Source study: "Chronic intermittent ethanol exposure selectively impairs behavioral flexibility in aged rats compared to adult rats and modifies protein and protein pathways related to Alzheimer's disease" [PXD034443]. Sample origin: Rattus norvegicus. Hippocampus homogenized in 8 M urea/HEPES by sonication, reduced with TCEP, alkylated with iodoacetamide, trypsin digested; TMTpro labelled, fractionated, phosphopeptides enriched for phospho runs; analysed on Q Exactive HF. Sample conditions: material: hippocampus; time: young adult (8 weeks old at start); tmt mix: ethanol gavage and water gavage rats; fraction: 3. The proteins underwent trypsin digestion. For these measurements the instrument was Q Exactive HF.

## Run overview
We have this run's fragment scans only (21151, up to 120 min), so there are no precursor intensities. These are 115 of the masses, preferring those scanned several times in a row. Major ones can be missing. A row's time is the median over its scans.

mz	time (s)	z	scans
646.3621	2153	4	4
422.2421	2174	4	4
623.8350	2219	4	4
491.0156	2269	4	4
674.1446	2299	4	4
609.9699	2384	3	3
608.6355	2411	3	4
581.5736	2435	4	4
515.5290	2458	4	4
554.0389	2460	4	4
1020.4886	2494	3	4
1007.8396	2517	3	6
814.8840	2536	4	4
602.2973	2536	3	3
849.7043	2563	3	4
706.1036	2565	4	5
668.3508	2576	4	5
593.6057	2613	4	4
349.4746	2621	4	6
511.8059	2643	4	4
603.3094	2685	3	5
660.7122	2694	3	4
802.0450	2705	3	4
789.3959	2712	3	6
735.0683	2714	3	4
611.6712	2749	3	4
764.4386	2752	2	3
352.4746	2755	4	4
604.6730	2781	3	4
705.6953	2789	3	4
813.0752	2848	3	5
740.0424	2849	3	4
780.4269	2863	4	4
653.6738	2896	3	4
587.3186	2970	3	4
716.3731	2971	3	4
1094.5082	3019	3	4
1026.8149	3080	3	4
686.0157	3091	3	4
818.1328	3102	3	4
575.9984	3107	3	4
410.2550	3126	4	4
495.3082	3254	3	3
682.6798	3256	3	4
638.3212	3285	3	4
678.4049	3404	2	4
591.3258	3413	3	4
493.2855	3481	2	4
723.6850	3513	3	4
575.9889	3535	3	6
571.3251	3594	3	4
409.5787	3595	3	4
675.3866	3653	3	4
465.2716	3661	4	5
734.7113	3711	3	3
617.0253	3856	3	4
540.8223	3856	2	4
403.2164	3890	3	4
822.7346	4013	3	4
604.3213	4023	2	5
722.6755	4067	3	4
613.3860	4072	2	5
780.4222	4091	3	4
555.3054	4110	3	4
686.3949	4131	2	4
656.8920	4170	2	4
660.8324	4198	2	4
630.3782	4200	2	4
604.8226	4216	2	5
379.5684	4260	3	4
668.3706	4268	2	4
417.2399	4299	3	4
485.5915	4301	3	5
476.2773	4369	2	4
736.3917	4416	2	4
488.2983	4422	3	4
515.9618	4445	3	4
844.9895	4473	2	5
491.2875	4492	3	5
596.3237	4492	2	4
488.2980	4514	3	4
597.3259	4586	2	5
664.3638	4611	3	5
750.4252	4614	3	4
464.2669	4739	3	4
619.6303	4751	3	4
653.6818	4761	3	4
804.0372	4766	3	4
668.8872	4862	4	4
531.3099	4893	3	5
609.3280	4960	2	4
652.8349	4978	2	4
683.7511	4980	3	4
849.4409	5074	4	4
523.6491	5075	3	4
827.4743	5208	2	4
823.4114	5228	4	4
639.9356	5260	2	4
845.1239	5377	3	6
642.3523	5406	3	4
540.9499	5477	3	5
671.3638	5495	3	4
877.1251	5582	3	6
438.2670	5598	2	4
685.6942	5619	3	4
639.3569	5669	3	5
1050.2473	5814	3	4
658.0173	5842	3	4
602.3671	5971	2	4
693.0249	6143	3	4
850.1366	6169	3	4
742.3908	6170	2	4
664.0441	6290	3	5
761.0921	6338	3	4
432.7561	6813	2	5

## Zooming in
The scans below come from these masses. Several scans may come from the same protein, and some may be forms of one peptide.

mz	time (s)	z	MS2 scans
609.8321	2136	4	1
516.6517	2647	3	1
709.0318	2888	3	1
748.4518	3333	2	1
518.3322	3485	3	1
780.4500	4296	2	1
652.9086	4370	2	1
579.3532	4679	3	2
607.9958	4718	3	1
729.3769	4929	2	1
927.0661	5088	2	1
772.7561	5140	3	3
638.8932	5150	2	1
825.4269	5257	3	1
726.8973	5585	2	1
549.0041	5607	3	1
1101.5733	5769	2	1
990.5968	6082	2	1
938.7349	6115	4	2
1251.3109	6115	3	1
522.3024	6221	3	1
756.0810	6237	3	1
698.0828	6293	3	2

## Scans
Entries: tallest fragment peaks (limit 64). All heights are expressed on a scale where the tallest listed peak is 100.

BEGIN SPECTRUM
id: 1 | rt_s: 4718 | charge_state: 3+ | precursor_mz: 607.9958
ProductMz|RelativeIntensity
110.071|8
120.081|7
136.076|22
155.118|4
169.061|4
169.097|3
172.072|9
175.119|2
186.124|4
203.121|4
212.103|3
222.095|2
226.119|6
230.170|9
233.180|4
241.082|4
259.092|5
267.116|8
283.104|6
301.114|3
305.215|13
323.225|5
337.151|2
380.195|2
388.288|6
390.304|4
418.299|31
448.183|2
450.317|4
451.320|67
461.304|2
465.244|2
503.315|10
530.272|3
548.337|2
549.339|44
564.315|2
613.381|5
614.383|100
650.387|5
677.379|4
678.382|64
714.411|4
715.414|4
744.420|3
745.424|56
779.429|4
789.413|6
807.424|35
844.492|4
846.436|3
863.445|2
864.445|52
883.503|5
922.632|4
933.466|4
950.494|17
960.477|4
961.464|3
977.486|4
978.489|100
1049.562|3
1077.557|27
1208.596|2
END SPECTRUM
Peaks accounted for:
451.320	y(1) +K[TMTpro]
614.383	y(2) +Y
745.424	y(3) +M
844.492	y(4) +V
418.299	b(1) +[TMTpro]-L
549.339	b(2) +M
678.382	b(3) +E
807.424	b(4) +E
864.445	b(5) +G
978.489	b(6) +N
1077.557	b(7) +V
1208.596	b(8) +M
789.413	b(4)-H2O
846.436	b(5)-H2O
960.477	b(6)-H2O
961.464	b(6)-NH3
390.304	a(1)
650.387	a(3)
779.429	a(4)
950.494	a(6)
1049.562	a(7)
172.072	int(GN)
241.082	int(EE-H2O)
259.092	int(EE)
283.104	int(EGN-H2O)
301.114	int(EGN)
136.076	immonium Y
305.215	cleaved tag
Peptide matches: {"[TMTpro]-LMEEGNVMYK[TMTpro]": "99%"}
Protein: Protein TANC1 (Tanc1, Q6F6B3)

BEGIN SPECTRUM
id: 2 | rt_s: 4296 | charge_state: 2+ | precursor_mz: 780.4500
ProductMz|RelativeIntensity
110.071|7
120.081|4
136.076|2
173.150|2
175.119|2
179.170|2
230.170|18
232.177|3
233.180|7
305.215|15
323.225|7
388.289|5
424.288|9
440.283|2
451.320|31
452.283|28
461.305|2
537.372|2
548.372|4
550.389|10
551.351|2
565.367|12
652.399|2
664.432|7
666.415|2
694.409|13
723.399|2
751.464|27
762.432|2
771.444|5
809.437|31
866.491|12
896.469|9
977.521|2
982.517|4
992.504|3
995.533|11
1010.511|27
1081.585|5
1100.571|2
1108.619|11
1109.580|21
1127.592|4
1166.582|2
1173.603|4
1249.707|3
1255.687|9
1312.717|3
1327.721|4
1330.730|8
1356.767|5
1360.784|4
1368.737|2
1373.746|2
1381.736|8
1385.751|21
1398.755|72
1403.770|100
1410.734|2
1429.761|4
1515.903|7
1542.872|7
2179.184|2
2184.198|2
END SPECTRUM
Peaks accounted for:
451.320	y(1) +K[TMTpro]
550.389	y(2) +V
664.432	y(3) +N
751.464	y(4) +S
866.491	y(5) +D
995.533	y(6) +E
1108.619	y(7) +L
452.283	b(1) +[TMTpro]-F
565.367	b(2) +L
694.409	b(3) +E
809.437	b(4) +D
896.469	b(5) +S
1010.511	b(6) +N
1109.580	b(7) +V
977.521	y(6)-H2O
992.504	b(6)-H2O
424.288	a(1)
537.372	a(2)
666.415	a(3)
982.517	a(6)
1081.585	a(7)
771.444	prec-H2O++
120.081	immonium F
305.215	cleaved tag
Peptide matches: {"[TMTpro]-FLEDSNVK[TMTpro]": "99%"}
Protein: Calmin (Clmn, A0A8I5ZQ75)

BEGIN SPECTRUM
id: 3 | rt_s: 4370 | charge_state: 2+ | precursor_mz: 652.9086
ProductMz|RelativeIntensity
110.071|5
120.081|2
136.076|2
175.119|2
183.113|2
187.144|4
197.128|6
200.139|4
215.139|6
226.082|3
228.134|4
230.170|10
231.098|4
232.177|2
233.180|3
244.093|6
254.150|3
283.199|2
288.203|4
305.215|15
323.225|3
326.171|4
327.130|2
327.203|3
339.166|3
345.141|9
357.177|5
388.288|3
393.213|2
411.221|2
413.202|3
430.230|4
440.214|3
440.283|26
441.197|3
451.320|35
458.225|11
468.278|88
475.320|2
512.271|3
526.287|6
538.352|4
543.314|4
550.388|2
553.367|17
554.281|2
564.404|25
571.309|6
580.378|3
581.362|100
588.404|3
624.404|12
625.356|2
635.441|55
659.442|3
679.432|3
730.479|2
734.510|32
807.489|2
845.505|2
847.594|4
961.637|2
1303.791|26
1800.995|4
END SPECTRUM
Peaks accounted for:
451.320	y(1) +K[TMTpro]
564.404	y(2) +L
635.441	y(3) +A
734.510	y(4) +V
847.594	y(5) +L
961.637	y(6) +N
215.139	b(2) +LT
458.225	b(4) +EN
571.309	b(5) +L
197.128	b(2)-H2O
326.171	b(3)-H2O
440.214	b(4)-H2O
441.197	b(4)-NH3
554.281	b(5)-NH3
187.144	a(2)
430.230	a(4)
543.314	a(5)
327.130	int(TEN-H2O)
327.203	int(NLV)
339.166	int(ENL-H2O)
345.141	int(TEN)
357.177	int(ENL)
305.215	cleaved tag
Peptide matches: {"LTENLVALK[TMTpro]": "99%"}
Protein: Cyclin-dependent kinase 17 (Cdk17, O35831) (or a close relative)

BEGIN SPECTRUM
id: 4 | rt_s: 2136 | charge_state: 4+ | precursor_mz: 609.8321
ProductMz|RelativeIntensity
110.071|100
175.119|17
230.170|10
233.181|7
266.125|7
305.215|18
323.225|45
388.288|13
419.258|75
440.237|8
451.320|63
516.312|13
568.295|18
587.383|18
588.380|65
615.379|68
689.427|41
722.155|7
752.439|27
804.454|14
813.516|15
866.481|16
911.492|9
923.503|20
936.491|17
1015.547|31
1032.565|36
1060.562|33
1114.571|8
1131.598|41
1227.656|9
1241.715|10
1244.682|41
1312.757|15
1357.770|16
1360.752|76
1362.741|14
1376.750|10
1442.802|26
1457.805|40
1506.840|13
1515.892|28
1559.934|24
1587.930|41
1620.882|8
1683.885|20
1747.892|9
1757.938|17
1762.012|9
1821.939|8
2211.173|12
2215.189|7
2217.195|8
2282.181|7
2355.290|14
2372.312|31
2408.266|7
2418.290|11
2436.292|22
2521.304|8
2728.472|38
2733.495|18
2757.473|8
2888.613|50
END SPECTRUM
Peaks accounted for:
451.320	y(1) +K[TMTpro]
588.380	y(2) +H
689.427	y(3) +T
804.454	y(4) +D
1376.750	y(9)
1821.939	y(13)
419.258	b(1) +[TMTpro]-N
516.312	b(2) +P
615.379	b(3) +V
752.439	b(4) +H
866.481	b(5) +N
923.503	b(6) +G
1060.562	b(7) +H
1131.598	b(8) +A
1244.682	b(9) +L
1357.770	b(10) +L
1747.892	b(13) +M[Oxidation]QD
1015.547	y(6)-CH4SO
1241.715	y(8)-CH4SO
1312.757	y(9)-CH4SO
1506.840	y(11)-CH4SO
1620.882	y(12)-CH4SO
1757.938	y(13)-CH4SO
1114.571	b(8)-NH3
1227.656	b(9)-NH3
1683.885	b(13)-CH4SO
587.383	a(3)
1032.565	a(7)
266.125	int(GHA)
110.071	immonium H
305.215	cleaved tag
Peptide matches: {"[TMTpro]-NPVHNGHALLM[Oxidation]QDTHK[TMTpro]": "99%"}
Protein: Bifunctional 3'-phosphoadenosine 5'-phosphosulfate synthase 1 (Papss1, A0A0G2K0L0)

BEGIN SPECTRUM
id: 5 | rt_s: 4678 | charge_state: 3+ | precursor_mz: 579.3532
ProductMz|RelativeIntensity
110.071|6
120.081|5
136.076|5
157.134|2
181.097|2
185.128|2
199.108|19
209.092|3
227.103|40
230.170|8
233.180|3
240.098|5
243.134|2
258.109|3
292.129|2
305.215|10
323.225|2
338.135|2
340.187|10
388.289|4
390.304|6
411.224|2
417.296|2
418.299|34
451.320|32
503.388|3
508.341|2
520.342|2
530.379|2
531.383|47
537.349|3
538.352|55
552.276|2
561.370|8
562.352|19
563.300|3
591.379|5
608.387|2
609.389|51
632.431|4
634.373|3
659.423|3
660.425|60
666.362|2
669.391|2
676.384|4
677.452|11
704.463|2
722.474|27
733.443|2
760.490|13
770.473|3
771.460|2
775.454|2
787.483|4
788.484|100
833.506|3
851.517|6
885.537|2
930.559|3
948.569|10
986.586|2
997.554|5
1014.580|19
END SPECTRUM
Peaks accounted for:
451.320	y(1) +K[TMTpro]
538.352	y(2) +S
609.389	y(3) +A
722.474	y(4) +L
851.517	y(5) +E
948.569	y(6) +P
418.299	b(1) +[TMTpro]-L
531.383	b(2) +I
660.425	b(3) +E
788.484	b(4) +Q
885.537	b(5) +P
1014.580	b(6) +E
520.342	y(2)-H2O
591.379	y(3)-H2O
704.463	y(4)-H2O
833.506	y(5)-H2O
930.559	y(6)-H2O
770.473	b(4)-H2O
771.460	b(4)-NH3
997.554	b(6)-NH3
390.304	a(1)
503.388	a(2)
632.431	a(3)
760.490	a(4)
986.586	a(6)
157.134	int(LA-CO)
185.128	int(LA)
199.108	int(PE-CO)
209.092	int(PE-H2O)
227.103	int(PE)
240.098	int(EQ-H2O)
243.134	int(IE)
258.109	int(EQ)
340.187	int(PEL)
411.224	int(PELA)
305.215	cleaved tag
Peptide matches: {"[TMTpro]-LIEQPELASK[TMTpro]": "99%"}
Protein: Dihydrofolate reductase (Dhfr, Q920D2)

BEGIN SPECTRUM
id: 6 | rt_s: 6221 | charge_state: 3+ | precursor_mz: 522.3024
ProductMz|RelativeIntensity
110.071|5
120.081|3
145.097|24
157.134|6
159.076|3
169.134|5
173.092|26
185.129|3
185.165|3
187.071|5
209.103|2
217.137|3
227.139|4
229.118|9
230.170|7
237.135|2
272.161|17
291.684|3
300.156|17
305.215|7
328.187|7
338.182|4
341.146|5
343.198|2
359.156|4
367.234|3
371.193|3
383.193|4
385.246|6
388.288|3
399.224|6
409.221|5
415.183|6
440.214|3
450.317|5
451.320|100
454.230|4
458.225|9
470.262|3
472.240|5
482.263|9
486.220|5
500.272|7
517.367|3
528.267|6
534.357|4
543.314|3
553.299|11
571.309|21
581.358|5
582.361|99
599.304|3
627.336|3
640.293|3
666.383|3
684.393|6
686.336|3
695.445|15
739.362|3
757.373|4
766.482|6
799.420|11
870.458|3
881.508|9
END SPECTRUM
Peaks accounted for:
451.320	y(1) +K[TMTpro]
582.361	y(2) +M
291.684	y(2)++
695.445	y(3) +L
766.482	y(4) +A
881.508	y(5) +D
173.092	b(2) +TA
272.161	b(3) +V
385.246	b(4) +L
500.272	b(5) +D
571.309	b(6) +A
684.393	b(7) +I
799.420	b(8) +D
870.458	b(9) +A
367.234	b(4)-H2O
482.263	b(5)-H2O
553.299	b(6)-H2O
666.383	b(7)-H2O
145.097	a(2)
543.314	a(6)
157.134	int(AI-CO)
159.076	int(DA-CO)
185.129	int(AI)
187.071	int(DA)
229.118	int(LD)
300.156	int(LDA)
328.187	int(VLD)
371.193	int(AIDA)
399.224	int(AVLD)
415.183	int(DAID)
305.215	cleaved tag
Peptide matches: {"TAVLDAIDALMK[TMTpro]": "99%"}
Protein: Ran GTPase-activating protein 1 (Rangap1, A0A0G2K5R3)

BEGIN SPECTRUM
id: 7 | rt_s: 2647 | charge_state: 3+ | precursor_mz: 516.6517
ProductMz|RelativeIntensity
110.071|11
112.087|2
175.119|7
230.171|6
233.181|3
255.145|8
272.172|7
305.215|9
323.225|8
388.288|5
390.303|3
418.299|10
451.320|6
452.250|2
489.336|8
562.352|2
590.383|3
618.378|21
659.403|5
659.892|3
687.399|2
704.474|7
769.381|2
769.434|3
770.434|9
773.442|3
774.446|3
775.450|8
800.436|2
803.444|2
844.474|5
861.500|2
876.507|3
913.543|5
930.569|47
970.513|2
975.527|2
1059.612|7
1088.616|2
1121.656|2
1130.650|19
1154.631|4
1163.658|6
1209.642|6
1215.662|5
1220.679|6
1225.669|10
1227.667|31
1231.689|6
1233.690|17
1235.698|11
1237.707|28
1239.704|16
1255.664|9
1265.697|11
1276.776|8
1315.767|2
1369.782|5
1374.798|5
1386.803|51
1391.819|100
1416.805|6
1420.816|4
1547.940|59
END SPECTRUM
Peaks accounted for:
175.119	y(1) +R
272.172	y(2) +P
704.474	y(3) +K[TMTpro]
930.569	y(5) +PE
1059.612	y(6) +E
1130.650	y(7) +A
418.299	b(1) +[TMTpro]-L
489.336	b(2) +A
618.378	b(3) +E
844.474	b(5) +PE
1276.776	b(6) +K[TMTpro]
255.145	y(2)-NH3
913.543	y(5)-NH3
390.303	a(1)
590.383	a(3)
1547.940	prec
659.403	int(PEK[TMTpro])
112.087	immonium R-NH3
305.215	cleaved tag
Peptide matches: {"[TMTpro]-LAEPEK[TMTpro]PR": "99%"}
Protein: E3 ubiquitin-protein ligase makorin-2 (Mkrn2, Q5XI23)

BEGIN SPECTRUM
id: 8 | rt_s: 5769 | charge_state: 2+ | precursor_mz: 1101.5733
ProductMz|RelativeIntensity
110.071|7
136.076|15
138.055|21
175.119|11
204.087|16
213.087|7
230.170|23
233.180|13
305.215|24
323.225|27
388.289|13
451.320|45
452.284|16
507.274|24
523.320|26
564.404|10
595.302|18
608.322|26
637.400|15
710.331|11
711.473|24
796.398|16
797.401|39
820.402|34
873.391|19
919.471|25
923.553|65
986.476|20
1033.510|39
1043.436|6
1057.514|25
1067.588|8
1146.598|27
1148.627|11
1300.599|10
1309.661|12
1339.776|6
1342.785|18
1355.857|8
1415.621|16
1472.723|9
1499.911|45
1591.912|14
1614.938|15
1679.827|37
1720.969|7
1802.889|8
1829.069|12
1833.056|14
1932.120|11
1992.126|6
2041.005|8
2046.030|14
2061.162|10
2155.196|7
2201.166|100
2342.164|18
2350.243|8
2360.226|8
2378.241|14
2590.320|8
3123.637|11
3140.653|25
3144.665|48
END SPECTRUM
Peaks accounted for:
451.320	y(1) +K[TMTpro]
637.400	y(2) +W
1067.588	y(6)
1679.827	y(12)
452.284	b(1) +[TMTpro]-F
523.320	b(2) +A
305.215	cleaved tag
Peptide matches: {"[TMTpro]-FAPPDTSDMEAVWK[TMTpro]": "80%"}
Protein: Vesicle-associated membrane protein-associated protein B (Vapb, Q9Z269), if the peptide is right

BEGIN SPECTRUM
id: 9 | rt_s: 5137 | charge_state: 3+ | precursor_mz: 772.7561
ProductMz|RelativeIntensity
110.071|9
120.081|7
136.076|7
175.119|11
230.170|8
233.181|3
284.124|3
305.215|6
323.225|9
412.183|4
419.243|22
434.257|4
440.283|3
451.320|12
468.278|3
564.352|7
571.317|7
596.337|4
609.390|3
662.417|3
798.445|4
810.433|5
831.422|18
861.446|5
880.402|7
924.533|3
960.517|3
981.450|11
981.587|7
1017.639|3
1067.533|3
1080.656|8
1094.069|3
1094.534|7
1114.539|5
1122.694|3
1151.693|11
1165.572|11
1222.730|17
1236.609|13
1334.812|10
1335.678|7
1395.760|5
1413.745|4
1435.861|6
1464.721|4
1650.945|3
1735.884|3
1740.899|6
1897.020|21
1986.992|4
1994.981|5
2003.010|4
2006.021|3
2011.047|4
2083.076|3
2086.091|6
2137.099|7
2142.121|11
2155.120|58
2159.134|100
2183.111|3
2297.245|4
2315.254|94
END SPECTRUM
Peaks accounted for:
175.119	y(1) +R
419.243	y(3) +ML
880.402	y(7)
981.450	y(8) +T
1094.534	y(9) +L
1165.572	y(10) +A
1236.609	y(11) +A
1335.678	y(12) +V
1464.721	y(13) +E
1897.020	y(14) +K[TMTpro]
981.587	b(3) +[TMTpro]-DK[TMTpro]E
1080.656	b(4) +V
1151.693	b(5) +A
1222.730	b(6) +A
2011.047	b(13)-H2O
305.215	cleaved tag
Peptide matches: {"[TMTpro]-DK[TMTpro]EVAALTSQMDMLR": "99%"}
Protein: CAP-Gly domain-containing linker protein 2 (Clip2, O55156)

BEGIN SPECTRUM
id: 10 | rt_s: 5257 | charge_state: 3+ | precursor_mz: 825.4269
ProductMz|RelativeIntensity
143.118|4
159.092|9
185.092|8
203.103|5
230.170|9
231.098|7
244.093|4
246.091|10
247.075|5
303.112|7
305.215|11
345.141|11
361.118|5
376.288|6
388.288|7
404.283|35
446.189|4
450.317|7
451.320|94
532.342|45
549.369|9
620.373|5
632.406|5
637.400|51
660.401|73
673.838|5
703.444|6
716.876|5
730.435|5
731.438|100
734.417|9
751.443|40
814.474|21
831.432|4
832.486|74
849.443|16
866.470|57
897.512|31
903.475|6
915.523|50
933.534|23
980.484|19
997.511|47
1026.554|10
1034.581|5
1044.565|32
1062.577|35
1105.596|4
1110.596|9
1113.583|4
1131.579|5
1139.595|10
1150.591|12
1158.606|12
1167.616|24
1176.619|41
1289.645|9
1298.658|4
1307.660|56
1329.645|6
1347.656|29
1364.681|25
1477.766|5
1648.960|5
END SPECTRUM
Peaks accounted for:
451.320	y(1) +K[TMTpro]
637.400	y(2) +W
751.443	y(3) +N
866.470	y(4) +D
997.511	y(5) +M
1110.596	y(6) +L
1167.616	y(7) +G
1298.658	y(8) +M
404.283	b(1) +[TMTpro]-V
532.342	b(2) +Q
660.401	b(3) +Q
731.438	b(4) +A
832.486	b(5) +T
933.534	b(6) +T
1062.577	b(7) +E
1176.619	b(8) +N
1307.660	b(9) +M
1364.681	b(10) +G
1477.766	b(11) +L
620.373	y(2)-NH3
734.417	y(3)-NH3
849.443	y(4)-NH3
980.484	y(5)-NH3
1150.591	y(7)-NH3
814.474	b(5)-H2O
915.523	b(6)-H2O
1044.565	b(7)-H2O
1158.606	b(8)-H2O
1289.645	b(9)-H2O
1347.656	b(10)-NH3
376.288	a(1)
632.406	a(3)
703.444	a(4)
1034.581	a(7)
185.092	int(TT-H2O)
203.103	int(TT)
231.098	int(TE)
244.093	int(EN)
246.091	int(NM)
247.075	int(MD)
303.112	int(NMG)
345.141	int(TEN)
361.118	int(MDN)
446.189	int(TTEN)
159.092	immonium W
305.215	cleaved tag
Peptide matches: {"[TMTpro]-VQQATTENMGLMDNWK[TMTpro]": "99%"}
Protein: CAP-Gly domain-containing linker protein 2 (Clip2, O55156)

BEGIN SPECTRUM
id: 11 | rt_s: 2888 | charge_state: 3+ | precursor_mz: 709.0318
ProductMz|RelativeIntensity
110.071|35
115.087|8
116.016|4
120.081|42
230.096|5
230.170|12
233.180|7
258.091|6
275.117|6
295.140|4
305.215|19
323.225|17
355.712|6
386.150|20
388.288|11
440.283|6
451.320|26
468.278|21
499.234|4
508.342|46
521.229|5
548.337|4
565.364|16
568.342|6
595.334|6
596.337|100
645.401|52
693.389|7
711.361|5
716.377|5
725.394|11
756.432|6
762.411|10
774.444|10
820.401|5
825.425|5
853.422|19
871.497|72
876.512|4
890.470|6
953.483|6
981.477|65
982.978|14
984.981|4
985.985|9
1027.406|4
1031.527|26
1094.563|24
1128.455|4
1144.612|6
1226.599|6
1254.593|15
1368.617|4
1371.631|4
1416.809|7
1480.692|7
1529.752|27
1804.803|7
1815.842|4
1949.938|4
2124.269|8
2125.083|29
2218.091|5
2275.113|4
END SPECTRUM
Peaks accounted for:
451.320	y(1) +K[TMTpro]
508.342	y(2) +G
645.401	y(3) +H
774.444	y(4) +E
871.497	y(5) +P
1031.527	y(6) +C[Carbamidomethyl]
1144.612	y(7) +L
1529.752	y(10) +PC[Carbamidomethyl]Q
468.278	b(1) +[TMTpro]-Y
596.337	b(2) +Q
693.389	b(3) +P
853.422	b(4) +C[Carbamidomethyl]
981.477	b(5) +Q
1094.563	b(6) +L
1254.593	b(7) +C[Carbamidomethyl]
1480.692	b(9) +PE
756.432	y(4)-H2O
820.401	y(11)-H2O++
440.283	a(1)
568.342	a(2)
825.425	a(4)
953.483	a(5)
1226.599	a(7)
2125.083	prec
230.096	int(PC[Carbamidomethyl]-CO)
258.091	int(PC[Carbamidomethyl])
386.150	int(QPC[Carbamidomethyl])
499.234	int(PC[Carbamidomethyl]QL)
110.071	immonium H
305.215	cleaved tag
Peptide matches: {"[TMTpro]-YQPC[Carbamidomethyl]QLC[Carbamidomethyl]PEHGK[TMTpro]": "99%"}
Protein: B box and SPRY domain-containing protein (Bspry, Q6P6S3)

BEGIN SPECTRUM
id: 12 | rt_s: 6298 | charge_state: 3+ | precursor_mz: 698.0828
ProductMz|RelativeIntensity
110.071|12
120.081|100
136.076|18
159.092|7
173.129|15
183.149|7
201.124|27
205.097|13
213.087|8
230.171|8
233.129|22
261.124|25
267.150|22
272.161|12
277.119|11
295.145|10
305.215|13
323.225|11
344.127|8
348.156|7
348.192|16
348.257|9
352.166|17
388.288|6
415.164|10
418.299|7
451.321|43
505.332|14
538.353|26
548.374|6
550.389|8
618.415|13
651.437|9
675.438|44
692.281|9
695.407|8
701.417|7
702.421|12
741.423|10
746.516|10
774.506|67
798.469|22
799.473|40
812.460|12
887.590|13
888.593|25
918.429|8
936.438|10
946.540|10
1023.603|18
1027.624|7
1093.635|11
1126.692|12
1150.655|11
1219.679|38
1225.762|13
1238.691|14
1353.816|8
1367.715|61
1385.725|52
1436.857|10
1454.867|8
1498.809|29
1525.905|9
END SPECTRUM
Peaks accounted for:
451.321	y(1) +K[TMTpro]
538.353	y(2) +S
701.417	y(3) +Y
798.469	y(4) +P
505.332	b(2) +[TMTpro]-SI
618.415	b(3) +I
675.438	b(4) +G
774.506	b(5) +V
887.590	b(6) +I
746.516	a(5)
348.156	int(PYS)
120.081	immonium F
136.076	immonium Y
305.215	cleaved tag
Peptide matches: {"[TMTpro]-SIIGVIPYFPYSK[TMTpro]": "99%"}
Protein: Phosphoribosyl pyrophosphate synthase-associated protein 2 (Prpsap2, O08618)

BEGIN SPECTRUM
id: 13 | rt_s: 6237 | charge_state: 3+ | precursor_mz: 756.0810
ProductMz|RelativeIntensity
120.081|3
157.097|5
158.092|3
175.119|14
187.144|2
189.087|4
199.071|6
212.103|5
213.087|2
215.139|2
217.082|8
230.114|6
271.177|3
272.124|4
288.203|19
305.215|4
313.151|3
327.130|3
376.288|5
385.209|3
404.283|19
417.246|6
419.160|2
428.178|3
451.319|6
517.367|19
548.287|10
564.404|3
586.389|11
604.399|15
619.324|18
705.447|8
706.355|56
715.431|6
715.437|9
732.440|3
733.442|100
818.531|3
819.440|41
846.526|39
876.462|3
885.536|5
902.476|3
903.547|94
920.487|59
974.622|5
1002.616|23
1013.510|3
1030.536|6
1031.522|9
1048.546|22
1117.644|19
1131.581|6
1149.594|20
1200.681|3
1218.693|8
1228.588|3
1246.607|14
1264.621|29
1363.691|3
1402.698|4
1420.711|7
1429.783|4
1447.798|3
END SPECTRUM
Peaks accounted for:
175.119	y(1) +R
288.203	y(2) +I
417.246	y(3) +E
548.287	y(4) +M
619.324	y(5) +A
706.355	y(6) +S
819.440	y(7) +L
920.487	y(8) +T
1048.546	y(9) +Q
1149.594	y(10) +T
1264.621	y(11) +N[Deamidated]
1363.691	y(12) +V
1420.711	y(13) +G
404.283	b(1) +[TMTpro]-V
517.367	b(2) +L
604.399	b(3) +S
733.442	b(4) +E
846.526	b(5) +L
903.547	b(6) +G
1002.616	b(7) +V
1117.644	b(8) +N[Deamidated]
1218.693	b(9) +T
1447.798	b(11) +QT
158.092	y(1)-NH3
271.177	y(2)-NH3
902.476	y(8)-H2O
1030.536	y(9)-H2O
1031.522	y(9)-NH3
1131.581	y(10)-H2O
1246.607	y(11)-H2O
1402.698	y(13)-H2O
586.389	b(3)-H2O
715.431	b(4)-H2O
885.536	b(6)-H2O
1200.681	b(9)-H2O
1429.783	b(11)-H2O
376.288	a(1)
705.447	a(4)
818.531	a(5)
974.622	a(7)
157.097	int(GV)
187.144	int(TL-CO)
189.087	int(SE-CO)
199.071	int(SE-H2O)
212.103	int(TQ-H2O)
215.139	int(TL)
217.082	int(SE)
230.114	int(TQ)
272.124	int(GVN[Deamidated])
385.209	int(LGVN[Deamidated])
419.160	int(SAME)
305.215	cleaved tag
Peptide matches: {"[TMTpro]-VLSELGVN[Deamidated]TQTLSAMEIR": "99%"}
Protein: Isoleucine--tRNA ligase, mitochondrial (Iars2, A0A0G2K261)

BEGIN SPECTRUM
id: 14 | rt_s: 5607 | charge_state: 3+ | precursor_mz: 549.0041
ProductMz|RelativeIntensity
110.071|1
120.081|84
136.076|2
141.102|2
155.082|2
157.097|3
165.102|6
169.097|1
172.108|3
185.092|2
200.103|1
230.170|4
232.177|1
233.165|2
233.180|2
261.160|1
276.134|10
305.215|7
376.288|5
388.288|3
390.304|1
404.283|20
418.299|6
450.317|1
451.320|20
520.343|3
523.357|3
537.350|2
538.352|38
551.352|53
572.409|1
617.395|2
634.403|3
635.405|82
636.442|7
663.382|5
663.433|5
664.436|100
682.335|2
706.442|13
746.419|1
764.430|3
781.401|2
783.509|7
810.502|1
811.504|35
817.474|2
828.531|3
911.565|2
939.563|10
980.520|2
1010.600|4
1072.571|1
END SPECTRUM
Peaks accounted for:
451.320	y(1) +K[TMTpro]
538.352	y(2) +S
635.405	y(3) +P
706.442	y(4) +A
404.283	b(1) +[TMTpro]-V
551.352	b(2) +F
664.436	b(3) +L
811.504	b(4) +F
939.563	b(5) +Q
1010.600	b(6) +A
520.343	y(2)-H2O
617.395	y(3)-H2O
817.474	y(5)-NH3
376.288	a(1)
523.357	a(2)
636.442	a(3)
783.509	a(4)
911.565	a(5)
141.102	int(AP-CO)
157.097	int(PS-CO)
169.097	int(AP)
172.108	int(QA-CO)
185.092	int(PS)
200.103	int(QA)
233.165	int(FL-CO)
261.160	int(FL)
276.134	int(FQ)
120.081	immonium F
305.215	cleaved tag
Peptide matches: {"[TMTpro]-VFLFQAPSK[TMTpro]": "99%"}
Protein: Pleckstrin and Sec7 domain containing 2 (Psd2, A0ABK0L6K1)

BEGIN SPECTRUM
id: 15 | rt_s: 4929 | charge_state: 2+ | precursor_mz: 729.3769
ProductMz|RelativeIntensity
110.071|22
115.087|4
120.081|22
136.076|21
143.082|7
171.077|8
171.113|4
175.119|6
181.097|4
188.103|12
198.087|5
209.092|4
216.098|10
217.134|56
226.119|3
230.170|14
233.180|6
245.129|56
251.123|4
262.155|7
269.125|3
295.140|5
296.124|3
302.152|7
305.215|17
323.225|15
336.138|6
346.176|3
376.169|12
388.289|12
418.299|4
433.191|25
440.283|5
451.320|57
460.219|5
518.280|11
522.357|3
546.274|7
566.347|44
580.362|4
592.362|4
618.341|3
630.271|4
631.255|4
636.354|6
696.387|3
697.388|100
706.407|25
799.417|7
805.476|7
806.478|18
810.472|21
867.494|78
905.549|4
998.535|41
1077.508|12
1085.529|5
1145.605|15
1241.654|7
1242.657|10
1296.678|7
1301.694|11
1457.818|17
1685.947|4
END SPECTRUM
Peaks accounted for:
451.320	y(1) +K[TMTpro]
566.347	y(2) +D
697.388	y(3) +M
810.472	y(4) +I
867.494	y(5) +G
998.535	y(6) +M
1145.605	y(7) +F
1242.657	y(8) +P
216.098	b(2) +NT
460.219	b(4) +PF
198.087	b(2)-H2O
295.140	b(3)-H2O
296.124	b(3)-NH3
630.271	b(6)-H2O
631.255	b(6)-NH3
188.103	a(2)
171.113	int(GI)
217.134	int(PF-CO)
245.129	int(PF)
302.152	int(MGI)
336.138	int(FMG)
346.176	int(TPF)
376.169	int(PFM)
433.191	int(PFMG)
546.274	int(PFMGI)
120.081	immonium F
305.215	cleaved tag
Peptide matches: {"NTPFMGIMDK[TMTpro]": "99%"}
Protein: Protein TANC1 (Tanc1, Q6F6B3)

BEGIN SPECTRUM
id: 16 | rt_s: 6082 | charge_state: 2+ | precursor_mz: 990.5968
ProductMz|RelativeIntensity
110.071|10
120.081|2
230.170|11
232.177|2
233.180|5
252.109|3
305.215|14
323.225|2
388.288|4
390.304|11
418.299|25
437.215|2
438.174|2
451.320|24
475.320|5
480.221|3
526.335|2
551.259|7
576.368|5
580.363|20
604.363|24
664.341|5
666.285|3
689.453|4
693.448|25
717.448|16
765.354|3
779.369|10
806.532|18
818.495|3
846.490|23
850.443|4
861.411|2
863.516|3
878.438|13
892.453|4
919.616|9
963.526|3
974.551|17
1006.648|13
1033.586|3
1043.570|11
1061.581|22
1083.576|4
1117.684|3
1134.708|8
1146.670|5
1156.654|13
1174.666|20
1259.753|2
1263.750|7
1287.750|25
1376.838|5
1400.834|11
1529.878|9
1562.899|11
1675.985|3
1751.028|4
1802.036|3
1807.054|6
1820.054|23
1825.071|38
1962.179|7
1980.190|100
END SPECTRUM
Peaks accounted for:
451.320	y(1) +K[TMTpro]
580.363	y(2) +E
693.448	y(3) +L
806.532	y(4) +L
919.616	y(5) +L
1006.648	y(6) +S
1134.708	y(7) +Q
1263.750	y(8) +E
1376.838	y(9) +L
1562.899	y(11) +GE
418.299	b(1) +[TMTpro]-I
475.320	b(2) +G
604.363	b(3) +E
717.448	b(4) +L
846.490	b(5) +E
974.551	b(6) +Q
1061.581	b(7) +S
1174.666	b(8) +L
1287.750	b(9) +L
1400.834	b(10) +L
1529.878	b(11) +E
1117.684	y(7)-NH3
1043.570	b(7)-H2O
1156.654	b(8)-H2O
390.304	a(1)
576.368	a(3)
689.453	a(4)
818.495	a(5)
1033.586	a(7)
1146.670	a(8)
1259.753	a(9)
1980.190	prec
305.215	cleaved tag
Peptide matches: {"[TMTpro]-IGELEQSLLLEK[TMTpro]": "99%"}
Protein: CAP-Gly domain-containing linker protein 2 (Clip2, O55156)

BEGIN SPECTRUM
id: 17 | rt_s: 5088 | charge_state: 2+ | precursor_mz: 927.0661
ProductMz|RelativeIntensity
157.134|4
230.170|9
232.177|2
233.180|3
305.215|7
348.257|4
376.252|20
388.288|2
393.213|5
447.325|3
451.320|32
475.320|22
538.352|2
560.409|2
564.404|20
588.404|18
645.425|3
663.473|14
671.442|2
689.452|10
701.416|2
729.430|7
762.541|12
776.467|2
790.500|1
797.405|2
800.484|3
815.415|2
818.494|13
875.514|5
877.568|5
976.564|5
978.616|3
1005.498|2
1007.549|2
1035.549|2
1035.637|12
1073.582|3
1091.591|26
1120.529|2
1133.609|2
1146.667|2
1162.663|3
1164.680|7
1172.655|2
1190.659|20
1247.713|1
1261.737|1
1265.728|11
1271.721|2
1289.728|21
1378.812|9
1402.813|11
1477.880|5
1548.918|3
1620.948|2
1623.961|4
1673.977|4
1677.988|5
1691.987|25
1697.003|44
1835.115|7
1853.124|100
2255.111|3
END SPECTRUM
Peaks accounted for:
451.320	y(1) +K[TMTpro]
564.404	y(2) +I
663.473	y(3) +V
762.541	y(4) +V
877.568	y(5) +D
978.616	y(6) +T
1035.637	y(7) +G
1164.680	y(8) +E
1265.728	y(9) +T
1378.812	y(10) +L
1477.880	y(11) +V
376.252	b(1) +[TMTpro]-A
475.320	b(2) +V
588.404	b(3) +L
689.452	b(4) +T
818.494	b(5) +E
875.514	b(6) +G
976.564	b(7) +T
1091.591	b(8) +D
1190.659	b(9) +V
1289.728	b(10) +V
1402.813	b(11) +I
1146.667	y(8)-H2O
1247.713	y(9)-H2O
671.442	b(4)-H2O
800.484	b(5)-H2O
1073.582	b(8)-H2O
1172.655	b(9)-H2O
1271.721	b(10)-H2O
348.257	a(1)
447.325	a(2)
560.409	a(3)
790.500	a(5)
1162.663	a(9)
1261.737	a(10)
1853.124	prec
305.215	cleaved tag
Peptide matches: {"[TMTpro]-AVLTEGTDVVIK[TMTpro]": "99%"}
Protein: Isoleucine--tRNA ligase, mitochondrial (Iars2, A0A0G2K261)

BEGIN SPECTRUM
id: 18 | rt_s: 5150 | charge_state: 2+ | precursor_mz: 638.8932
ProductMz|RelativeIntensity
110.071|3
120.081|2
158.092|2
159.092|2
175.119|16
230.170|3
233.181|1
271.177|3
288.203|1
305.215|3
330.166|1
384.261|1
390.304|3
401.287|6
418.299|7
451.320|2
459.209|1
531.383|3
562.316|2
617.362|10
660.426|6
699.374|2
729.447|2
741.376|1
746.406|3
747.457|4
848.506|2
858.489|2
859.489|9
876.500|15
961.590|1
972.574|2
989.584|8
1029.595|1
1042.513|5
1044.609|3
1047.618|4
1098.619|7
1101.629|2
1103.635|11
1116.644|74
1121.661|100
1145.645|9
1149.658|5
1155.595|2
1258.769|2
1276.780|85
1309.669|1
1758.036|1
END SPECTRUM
Peaks accounted for:
175.119	y(1) +R
288.203	y(2) +L
401.287	y(3) +L
617.362	y(5) +SE
746.406	y(6) +E
859.489	y(7) +L
418.299	b(1) +[TMTpro]-I
531.383	b(2) +L
660.426	b(3) +E
747.457	b(4) +S
876.500	b(5) +E
989.584	b(6) +L
158.092	y(1)-NH3
271.177	y(2)-NH3
384.261	y(3)-NH3
729.447	b(4)-H2O
858.489	b(5)-H2O
390.304	a(1)
848.506	a(5)
961.590	a(6)
1276.780	prec
330.166	int(LES)
459.209	int(LESE)
305.215	cleaved tag
Peptide matches: {"[TMTpro]-ILESELLR": "99%"}
Protein: Pleckstrin and Sec7 domain containing 2 (Psd2, A0ABK0L6K1)

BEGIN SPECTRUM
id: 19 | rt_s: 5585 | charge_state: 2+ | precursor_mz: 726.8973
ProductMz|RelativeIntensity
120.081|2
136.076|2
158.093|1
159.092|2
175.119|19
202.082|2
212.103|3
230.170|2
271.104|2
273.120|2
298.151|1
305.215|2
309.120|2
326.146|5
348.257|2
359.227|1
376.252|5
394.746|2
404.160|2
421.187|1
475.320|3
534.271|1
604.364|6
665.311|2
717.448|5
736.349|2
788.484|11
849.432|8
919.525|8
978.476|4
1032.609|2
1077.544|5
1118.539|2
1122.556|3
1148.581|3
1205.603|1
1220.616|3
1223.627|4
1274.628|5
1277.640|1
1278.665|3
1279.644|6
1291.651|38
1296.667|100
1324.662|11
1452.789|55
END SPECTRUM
Peaks accounted for:
175.119	y(1) +R
421.187	y(3) +MD
534.271	y(4) +I
665.311	y(5) +M
736.349	y(6) +A
849.432	y(7) +L
978.476	y(8) +E
1077.544	y(9) +V
376.252	b(1) +[TMTpro]-A
475.320	b(2) +V
604.364	b(3) +E
717.448	b(4) +L
788.484	b(5) +A
919.525	b(6) +M
1032.609	b(7) +I
1278.665	b(9) +MD
158.093	y(1)-NH3
273.120	y(2)-NH3
404.160	y(3)-NH3
348.257	a(1)
1452.789	prec
305.215	cleaved tag
Peptide matches: {"[TMTpro]-AVELAMIMDR": "99%"}
Protein: Cytoplasmic polyadenylation element binding protein 2 (Cpeb2, A0ABK0LST5)

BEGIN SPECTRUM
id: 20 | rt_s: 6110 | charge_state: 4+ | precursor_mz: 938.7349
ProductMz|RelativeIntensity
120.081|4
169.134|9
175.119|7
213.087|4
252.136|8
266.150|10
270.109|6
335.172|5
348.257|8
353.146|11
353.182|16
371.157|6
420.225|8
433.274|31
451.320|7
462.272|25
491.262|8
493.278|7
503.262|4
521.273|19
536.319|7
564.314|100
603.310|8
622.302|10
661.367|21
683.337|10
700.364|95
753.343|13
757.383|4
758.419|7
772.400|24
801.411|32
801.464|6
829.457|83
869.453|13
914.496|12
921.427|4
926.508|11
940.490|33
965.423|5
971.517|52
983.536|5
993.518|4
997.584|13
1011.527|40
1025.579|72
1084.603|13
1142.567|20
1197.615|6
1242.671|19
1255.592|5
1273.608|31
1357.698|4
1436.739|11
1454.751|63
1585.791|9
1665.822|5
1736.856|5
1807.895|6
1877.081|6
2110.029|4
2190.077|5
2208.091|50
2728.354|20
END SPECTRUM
Peaks accounted for:
175.119	y(1) +R
603.310	y(5)
700.364	y(6) +P
801.411	y(7) +T
914.496	y(8) +L
971.517	y(9) +G
1084.603	y(10) +L
1242.671	y(12) +GT
1357.698	y(13) +D
1454.751	y(14) +P
1585.791	y(15) +M
2110.029	y(21)
433.274	b(2) +[TMTpro]-GA
564.314	b(3) +M
661.367	b(4) +P
758.419	b(5) +P
829.457	b(6) +A
926.508	b(7) +P
1025.579	b(8) +V
683.337	y(6)-NH3
1436.739	y(14)-H2O
2190.077	y(22)-NH3
536.319	a(3)
801.464	a(6)
997.584	a(8)
213.087	int(PD)
252.136	int(PPG)
266.150	int(PPA)
270.109	int(PDG)
353.182	int(PPGT)
371.157	int(PDGT)
420.225	int(PAPPG)
462.272	int(PPAPV)
491.262	int(PPGPAA)
521.273	int(PPGTPA)
Peptide matches: {"[TMTpro]-GAMPPAPVPPGTPAPPGPAAMMPDGTLGLTPPTTER": "99%"}
Protein: Non-POU domain-containing octamer-binding protein (Nono, Q5FVM4)

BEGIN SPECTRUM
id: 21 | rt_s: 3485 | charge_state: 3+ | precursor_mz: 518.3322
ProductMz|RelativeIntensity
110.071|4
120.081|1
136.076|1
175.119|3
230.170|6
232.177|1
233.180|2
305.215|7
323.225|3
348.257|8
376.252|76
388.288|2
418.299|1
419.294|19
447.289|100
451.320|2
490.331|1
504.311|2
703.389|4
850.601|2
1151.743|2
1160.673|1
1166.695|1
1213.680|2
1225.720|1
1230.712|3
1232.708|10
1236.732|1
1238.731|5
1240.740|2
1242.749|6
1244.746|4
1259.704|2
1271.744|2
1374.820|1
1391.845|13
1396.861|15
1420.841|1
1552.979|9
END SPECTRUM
Peaks accounted for:
175.119	y(1) +R
703.389	y(6)
418.299	b(1) +[TMTpro]-L
850.601	b(2) +K[TMTpro]
1151.743	b(5) +PFG
1552.979	prec
120.081	immonium F
305.215	cleaved tag
Peptide matches: {"[TMTpro]-LK[TMTpro]PFGVQR": "90%"}
Protein: Glyoxylate reductase/hydroxypyruvate reductase (Grhpr, A0A8J8XIM5)

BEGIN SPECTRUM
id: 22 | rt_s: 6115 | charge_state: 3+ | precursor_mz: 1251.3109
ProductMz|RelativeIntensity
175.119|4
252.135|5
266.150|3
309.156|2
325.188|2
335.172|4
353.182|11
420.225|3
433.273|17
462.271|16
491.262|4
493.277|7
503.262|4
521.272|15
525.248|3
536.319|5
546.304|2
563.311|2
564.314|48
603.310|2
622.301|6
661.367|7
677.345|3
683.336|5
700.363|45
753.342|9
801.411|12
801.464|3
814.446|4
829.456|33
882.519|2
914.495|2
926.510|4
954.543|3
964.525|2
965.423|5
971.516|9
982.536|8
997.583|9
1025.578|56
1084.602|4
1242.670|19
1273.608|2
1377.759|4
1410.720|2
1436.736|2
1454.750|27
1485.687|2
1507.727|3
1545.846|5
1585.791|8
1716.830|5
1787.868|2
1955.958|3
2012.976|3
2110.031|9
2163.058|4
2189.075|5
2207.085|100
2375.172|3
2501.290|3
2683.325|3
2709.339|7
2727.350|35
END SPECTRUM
Same neutral mass as scan 20, at another charge and at about the same time. Shared peaks include that scan's y(7), y(8), y(9), y(10), y(12), y(14), y(15) and y(21).
Peaks accounted for:
175.119	y(1) +R
603.310	y(5)
700.363	y(6) +P
801.411	y(7) +T
914.495	y(8) +L
971.516	y(9) +G
1084.602	y(10) +L
1242.670	y(12) +GT
1454.750	y(14) +PD
1585.791	y(15) +M
1716.830	y(16) +M
1787.868	y(17) +A
1955.958	y(19) +PA
2012.976	y(20) +G
2110.031	y(21) +P
2207.085	y(22) +P
2375.172	y(24) +PA
2727.350	y(28)
433.273	b(2) +[TMTpro]-GA
564.314	b(3) +M
661.367	b(4) +P
829.456	b(6) +PA
926.510	b(7) +P
1025.578	b(8) +V
1377.759	b(12)
1545.846	b(14) +PA
683.336	y(6)-NH3
1436.736	y(14)-H2O
2189.075	y(22)-H2O
2709.339	y(28)-H2O
546.304	b(3)-H2O
536.319	a(3)
801.464	a(6)
997.583	a(8)
252.135	int(PPG)
266.150	int(PPA)
353.182	int(PPGT)
420.225	int(PAPPG)
462.271	int(PPAPV)
491.262	int(PPGPAA)
521.272	int(PPGTPA)
525.248	int(PGPAAM)
Peptide matches: {"[TMTpro]-GAMPPAPVPPGTPAPPGPAAMMPDGTLGLTPPTTER": "99%"}
Protein: Non-POU domain-containing octamer-binding protein (Nono, Q5FVM4)

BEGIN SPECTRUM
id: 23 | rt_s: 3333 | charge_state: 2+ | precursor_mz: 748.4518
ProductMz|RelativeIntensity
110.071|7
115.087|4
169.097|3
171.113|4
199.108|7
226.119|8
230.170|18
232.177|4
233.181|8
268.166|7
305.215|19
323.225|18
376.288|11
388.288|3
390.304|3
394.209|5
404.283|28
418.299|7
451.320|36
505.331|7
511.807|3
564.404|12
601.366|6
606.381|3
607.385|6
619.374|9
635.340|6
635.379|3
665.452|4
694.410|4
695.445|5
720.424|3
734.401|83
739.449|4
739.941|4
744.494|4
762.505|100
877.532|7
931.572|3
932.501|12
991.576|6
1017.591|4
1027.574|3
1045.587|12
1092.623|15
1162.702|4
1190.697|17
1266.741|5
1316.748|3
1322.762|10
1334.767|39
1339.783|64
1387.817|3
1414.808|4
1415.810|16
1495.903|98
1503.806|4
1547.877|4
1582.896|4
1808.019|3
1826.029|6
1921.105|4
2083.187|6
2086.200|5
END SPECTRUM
Peaks accounted for:
451.320	y(1) +K[TMTpro]
564.404	y(2) +I
665.452	y(3) +T
762.505	y(4) +P
877.532	y(5) +D
991.576	y(6) +N
1092.623	y(7) +T
404.283	b(1) +[TMTpro]-V
505.331	b(2) +T
619.374	b(3) +N
734.401	b(4) +D
932.501	b(6) +PT
1045.587	b(7) +I
744.494	y(4)-H2O
601.366	b(3)-H2O
1027.574	b(7)-H2O
376.288	a(1)
1017.591	a(7)
739.449	prec-H2O++
739.941	prec-NH3++
1495.903	prec
171.113	int(PT-CO)
199.108	int(PT)
305.215	cleaved tag
Peptide matches: {"[TMTpro]-VTNDPTIK[TMTpro]": "99%"}
Protein: Microtubule-associated protein 7 (Map7, A0ABK0L9L9)

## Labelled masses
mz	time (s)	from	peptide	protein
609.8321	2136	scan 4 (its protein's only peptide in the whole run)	[TMTpro]-NPVHNGHALLM[Oxidation]QDTHK[TMTpro]	Papss1 (rests on one peptide)
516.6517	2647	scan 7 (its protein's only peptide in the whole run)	[TMTpro]-LAEPEK[TMTpro]PR	Mkrn2 (rests on one peptide)
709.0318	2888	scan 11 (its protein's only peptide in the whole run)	[TMTpro]-YQPC[Carbamidomethyl]QLC[Carbamidomethyl]PEHGK[TMTpro]	Bspry (rests on one peptide)
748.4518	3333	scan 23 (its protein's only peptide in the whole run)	[TMTpro]-VTNDPTIK[TMTpro]	Map7 (rests on one peptide)
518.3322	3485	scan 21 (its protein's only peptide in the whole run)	[TMTpro]-LK[TMTpro]PFGVQR	Grhpr (rests on one peptide)
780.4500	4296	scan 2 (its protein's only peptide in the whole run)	[TMTpro]-FLEDSNVK[TMTpro]	Clmn (rests on one peptide)
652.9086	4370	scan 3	LTENLVALK[TMTpro]	Cdk17 (or a close relative)
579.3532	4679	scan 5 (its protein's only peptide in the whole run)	[TMTpro]-LIEQPELASK[TMTpro]	Dhfr (rests on one peptide)
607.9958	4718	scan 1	[TMTpro]-LMEEGNVMYK[TMTpro]	Tanc1
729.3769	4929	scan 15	NTPFMGIMDK[TMTpro]	Tanc1
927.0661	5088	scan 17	[TMTpro]-AVLTEGTDVVIK[TMTpro]	Iars2
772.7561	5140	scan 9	[TMTpro]-DK[TMTpro]EVAALTSQMDMLR	Clip2
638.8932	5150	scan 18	[TMTpro]-ILESELLR	Psd2
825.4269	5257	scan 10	[TMTpro]-VQQATTENMGLMDNWK[TMTpro]	Clip2
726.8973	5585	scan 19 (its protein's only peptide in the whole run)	[TMTpro]-AVELAMIMDR	Cpeb2 (rests on one peptide)
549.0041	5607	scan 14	[TMTpro]-VFLFQAPSK[TMTpro]	Psd2
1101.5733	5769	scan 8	[TMTpro]-FAPPDTSDMEAVWK[TMTpro] (uncertain)	Vapb, if the peptide is right
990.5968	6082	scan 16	[TMTpro]-IGELEQSLLLEK[TMTpro]	Clip2
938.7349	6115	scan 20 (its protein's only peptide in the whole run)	[TMTpro]-GAMPPAPVPPGTPAPPGPAAMMPDGTLGLTPPTTER	Nono (rests on one peptide)
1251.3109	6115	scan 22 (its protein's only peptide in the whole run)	[TMTpro]-GAMPPAPVPPGTPAPPGPAAMMPDGTLGLTPPTTER	Nono (rests on one peptide)
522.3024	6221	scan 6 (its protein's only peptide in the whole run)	TAVLDAIDALMK[TMTpro]	Rangap1 (rests on one peptide)
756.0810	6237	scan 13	[TMTpro]-VLSELGVN[Deamidated]TQTLSAMEIR	Iars2
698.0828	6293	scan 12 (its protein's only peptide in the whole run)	[TMTpro]-SIIGVIPYFPYSK[TMTpro]	Prpsap2 (rests on one peptide)

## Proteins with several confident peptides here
- Scans 1 and 15: 2 peptides of Protein TANC1 (Tanc1, Q6F6B3). These scans cover residues 1282-1291 and 1710-1719 of its 1849 residues.
- Scans 9, 10 and 16: 3 peptides of CAP-Gly domain-containing linker protein 2 (Clip2, O55156). These scans cover residues 471-482, 600-615 and 836-850 of its 1046 residues.
- Scans 13 and 17: 2 peptides of Isoleucine--tRNA ligase, mitochondrial (Iars2, A0A0G2K261). These scans cover residues 164-181 and 434-445 of its 986 residues.
- Scans 14 and 18: 2 peptides of Pleckstrin and Sec7 domain containing 2 (Psd2, A0ABK0L6K1). These scans cover residues 205-212 and 662-670 of its 833 residues.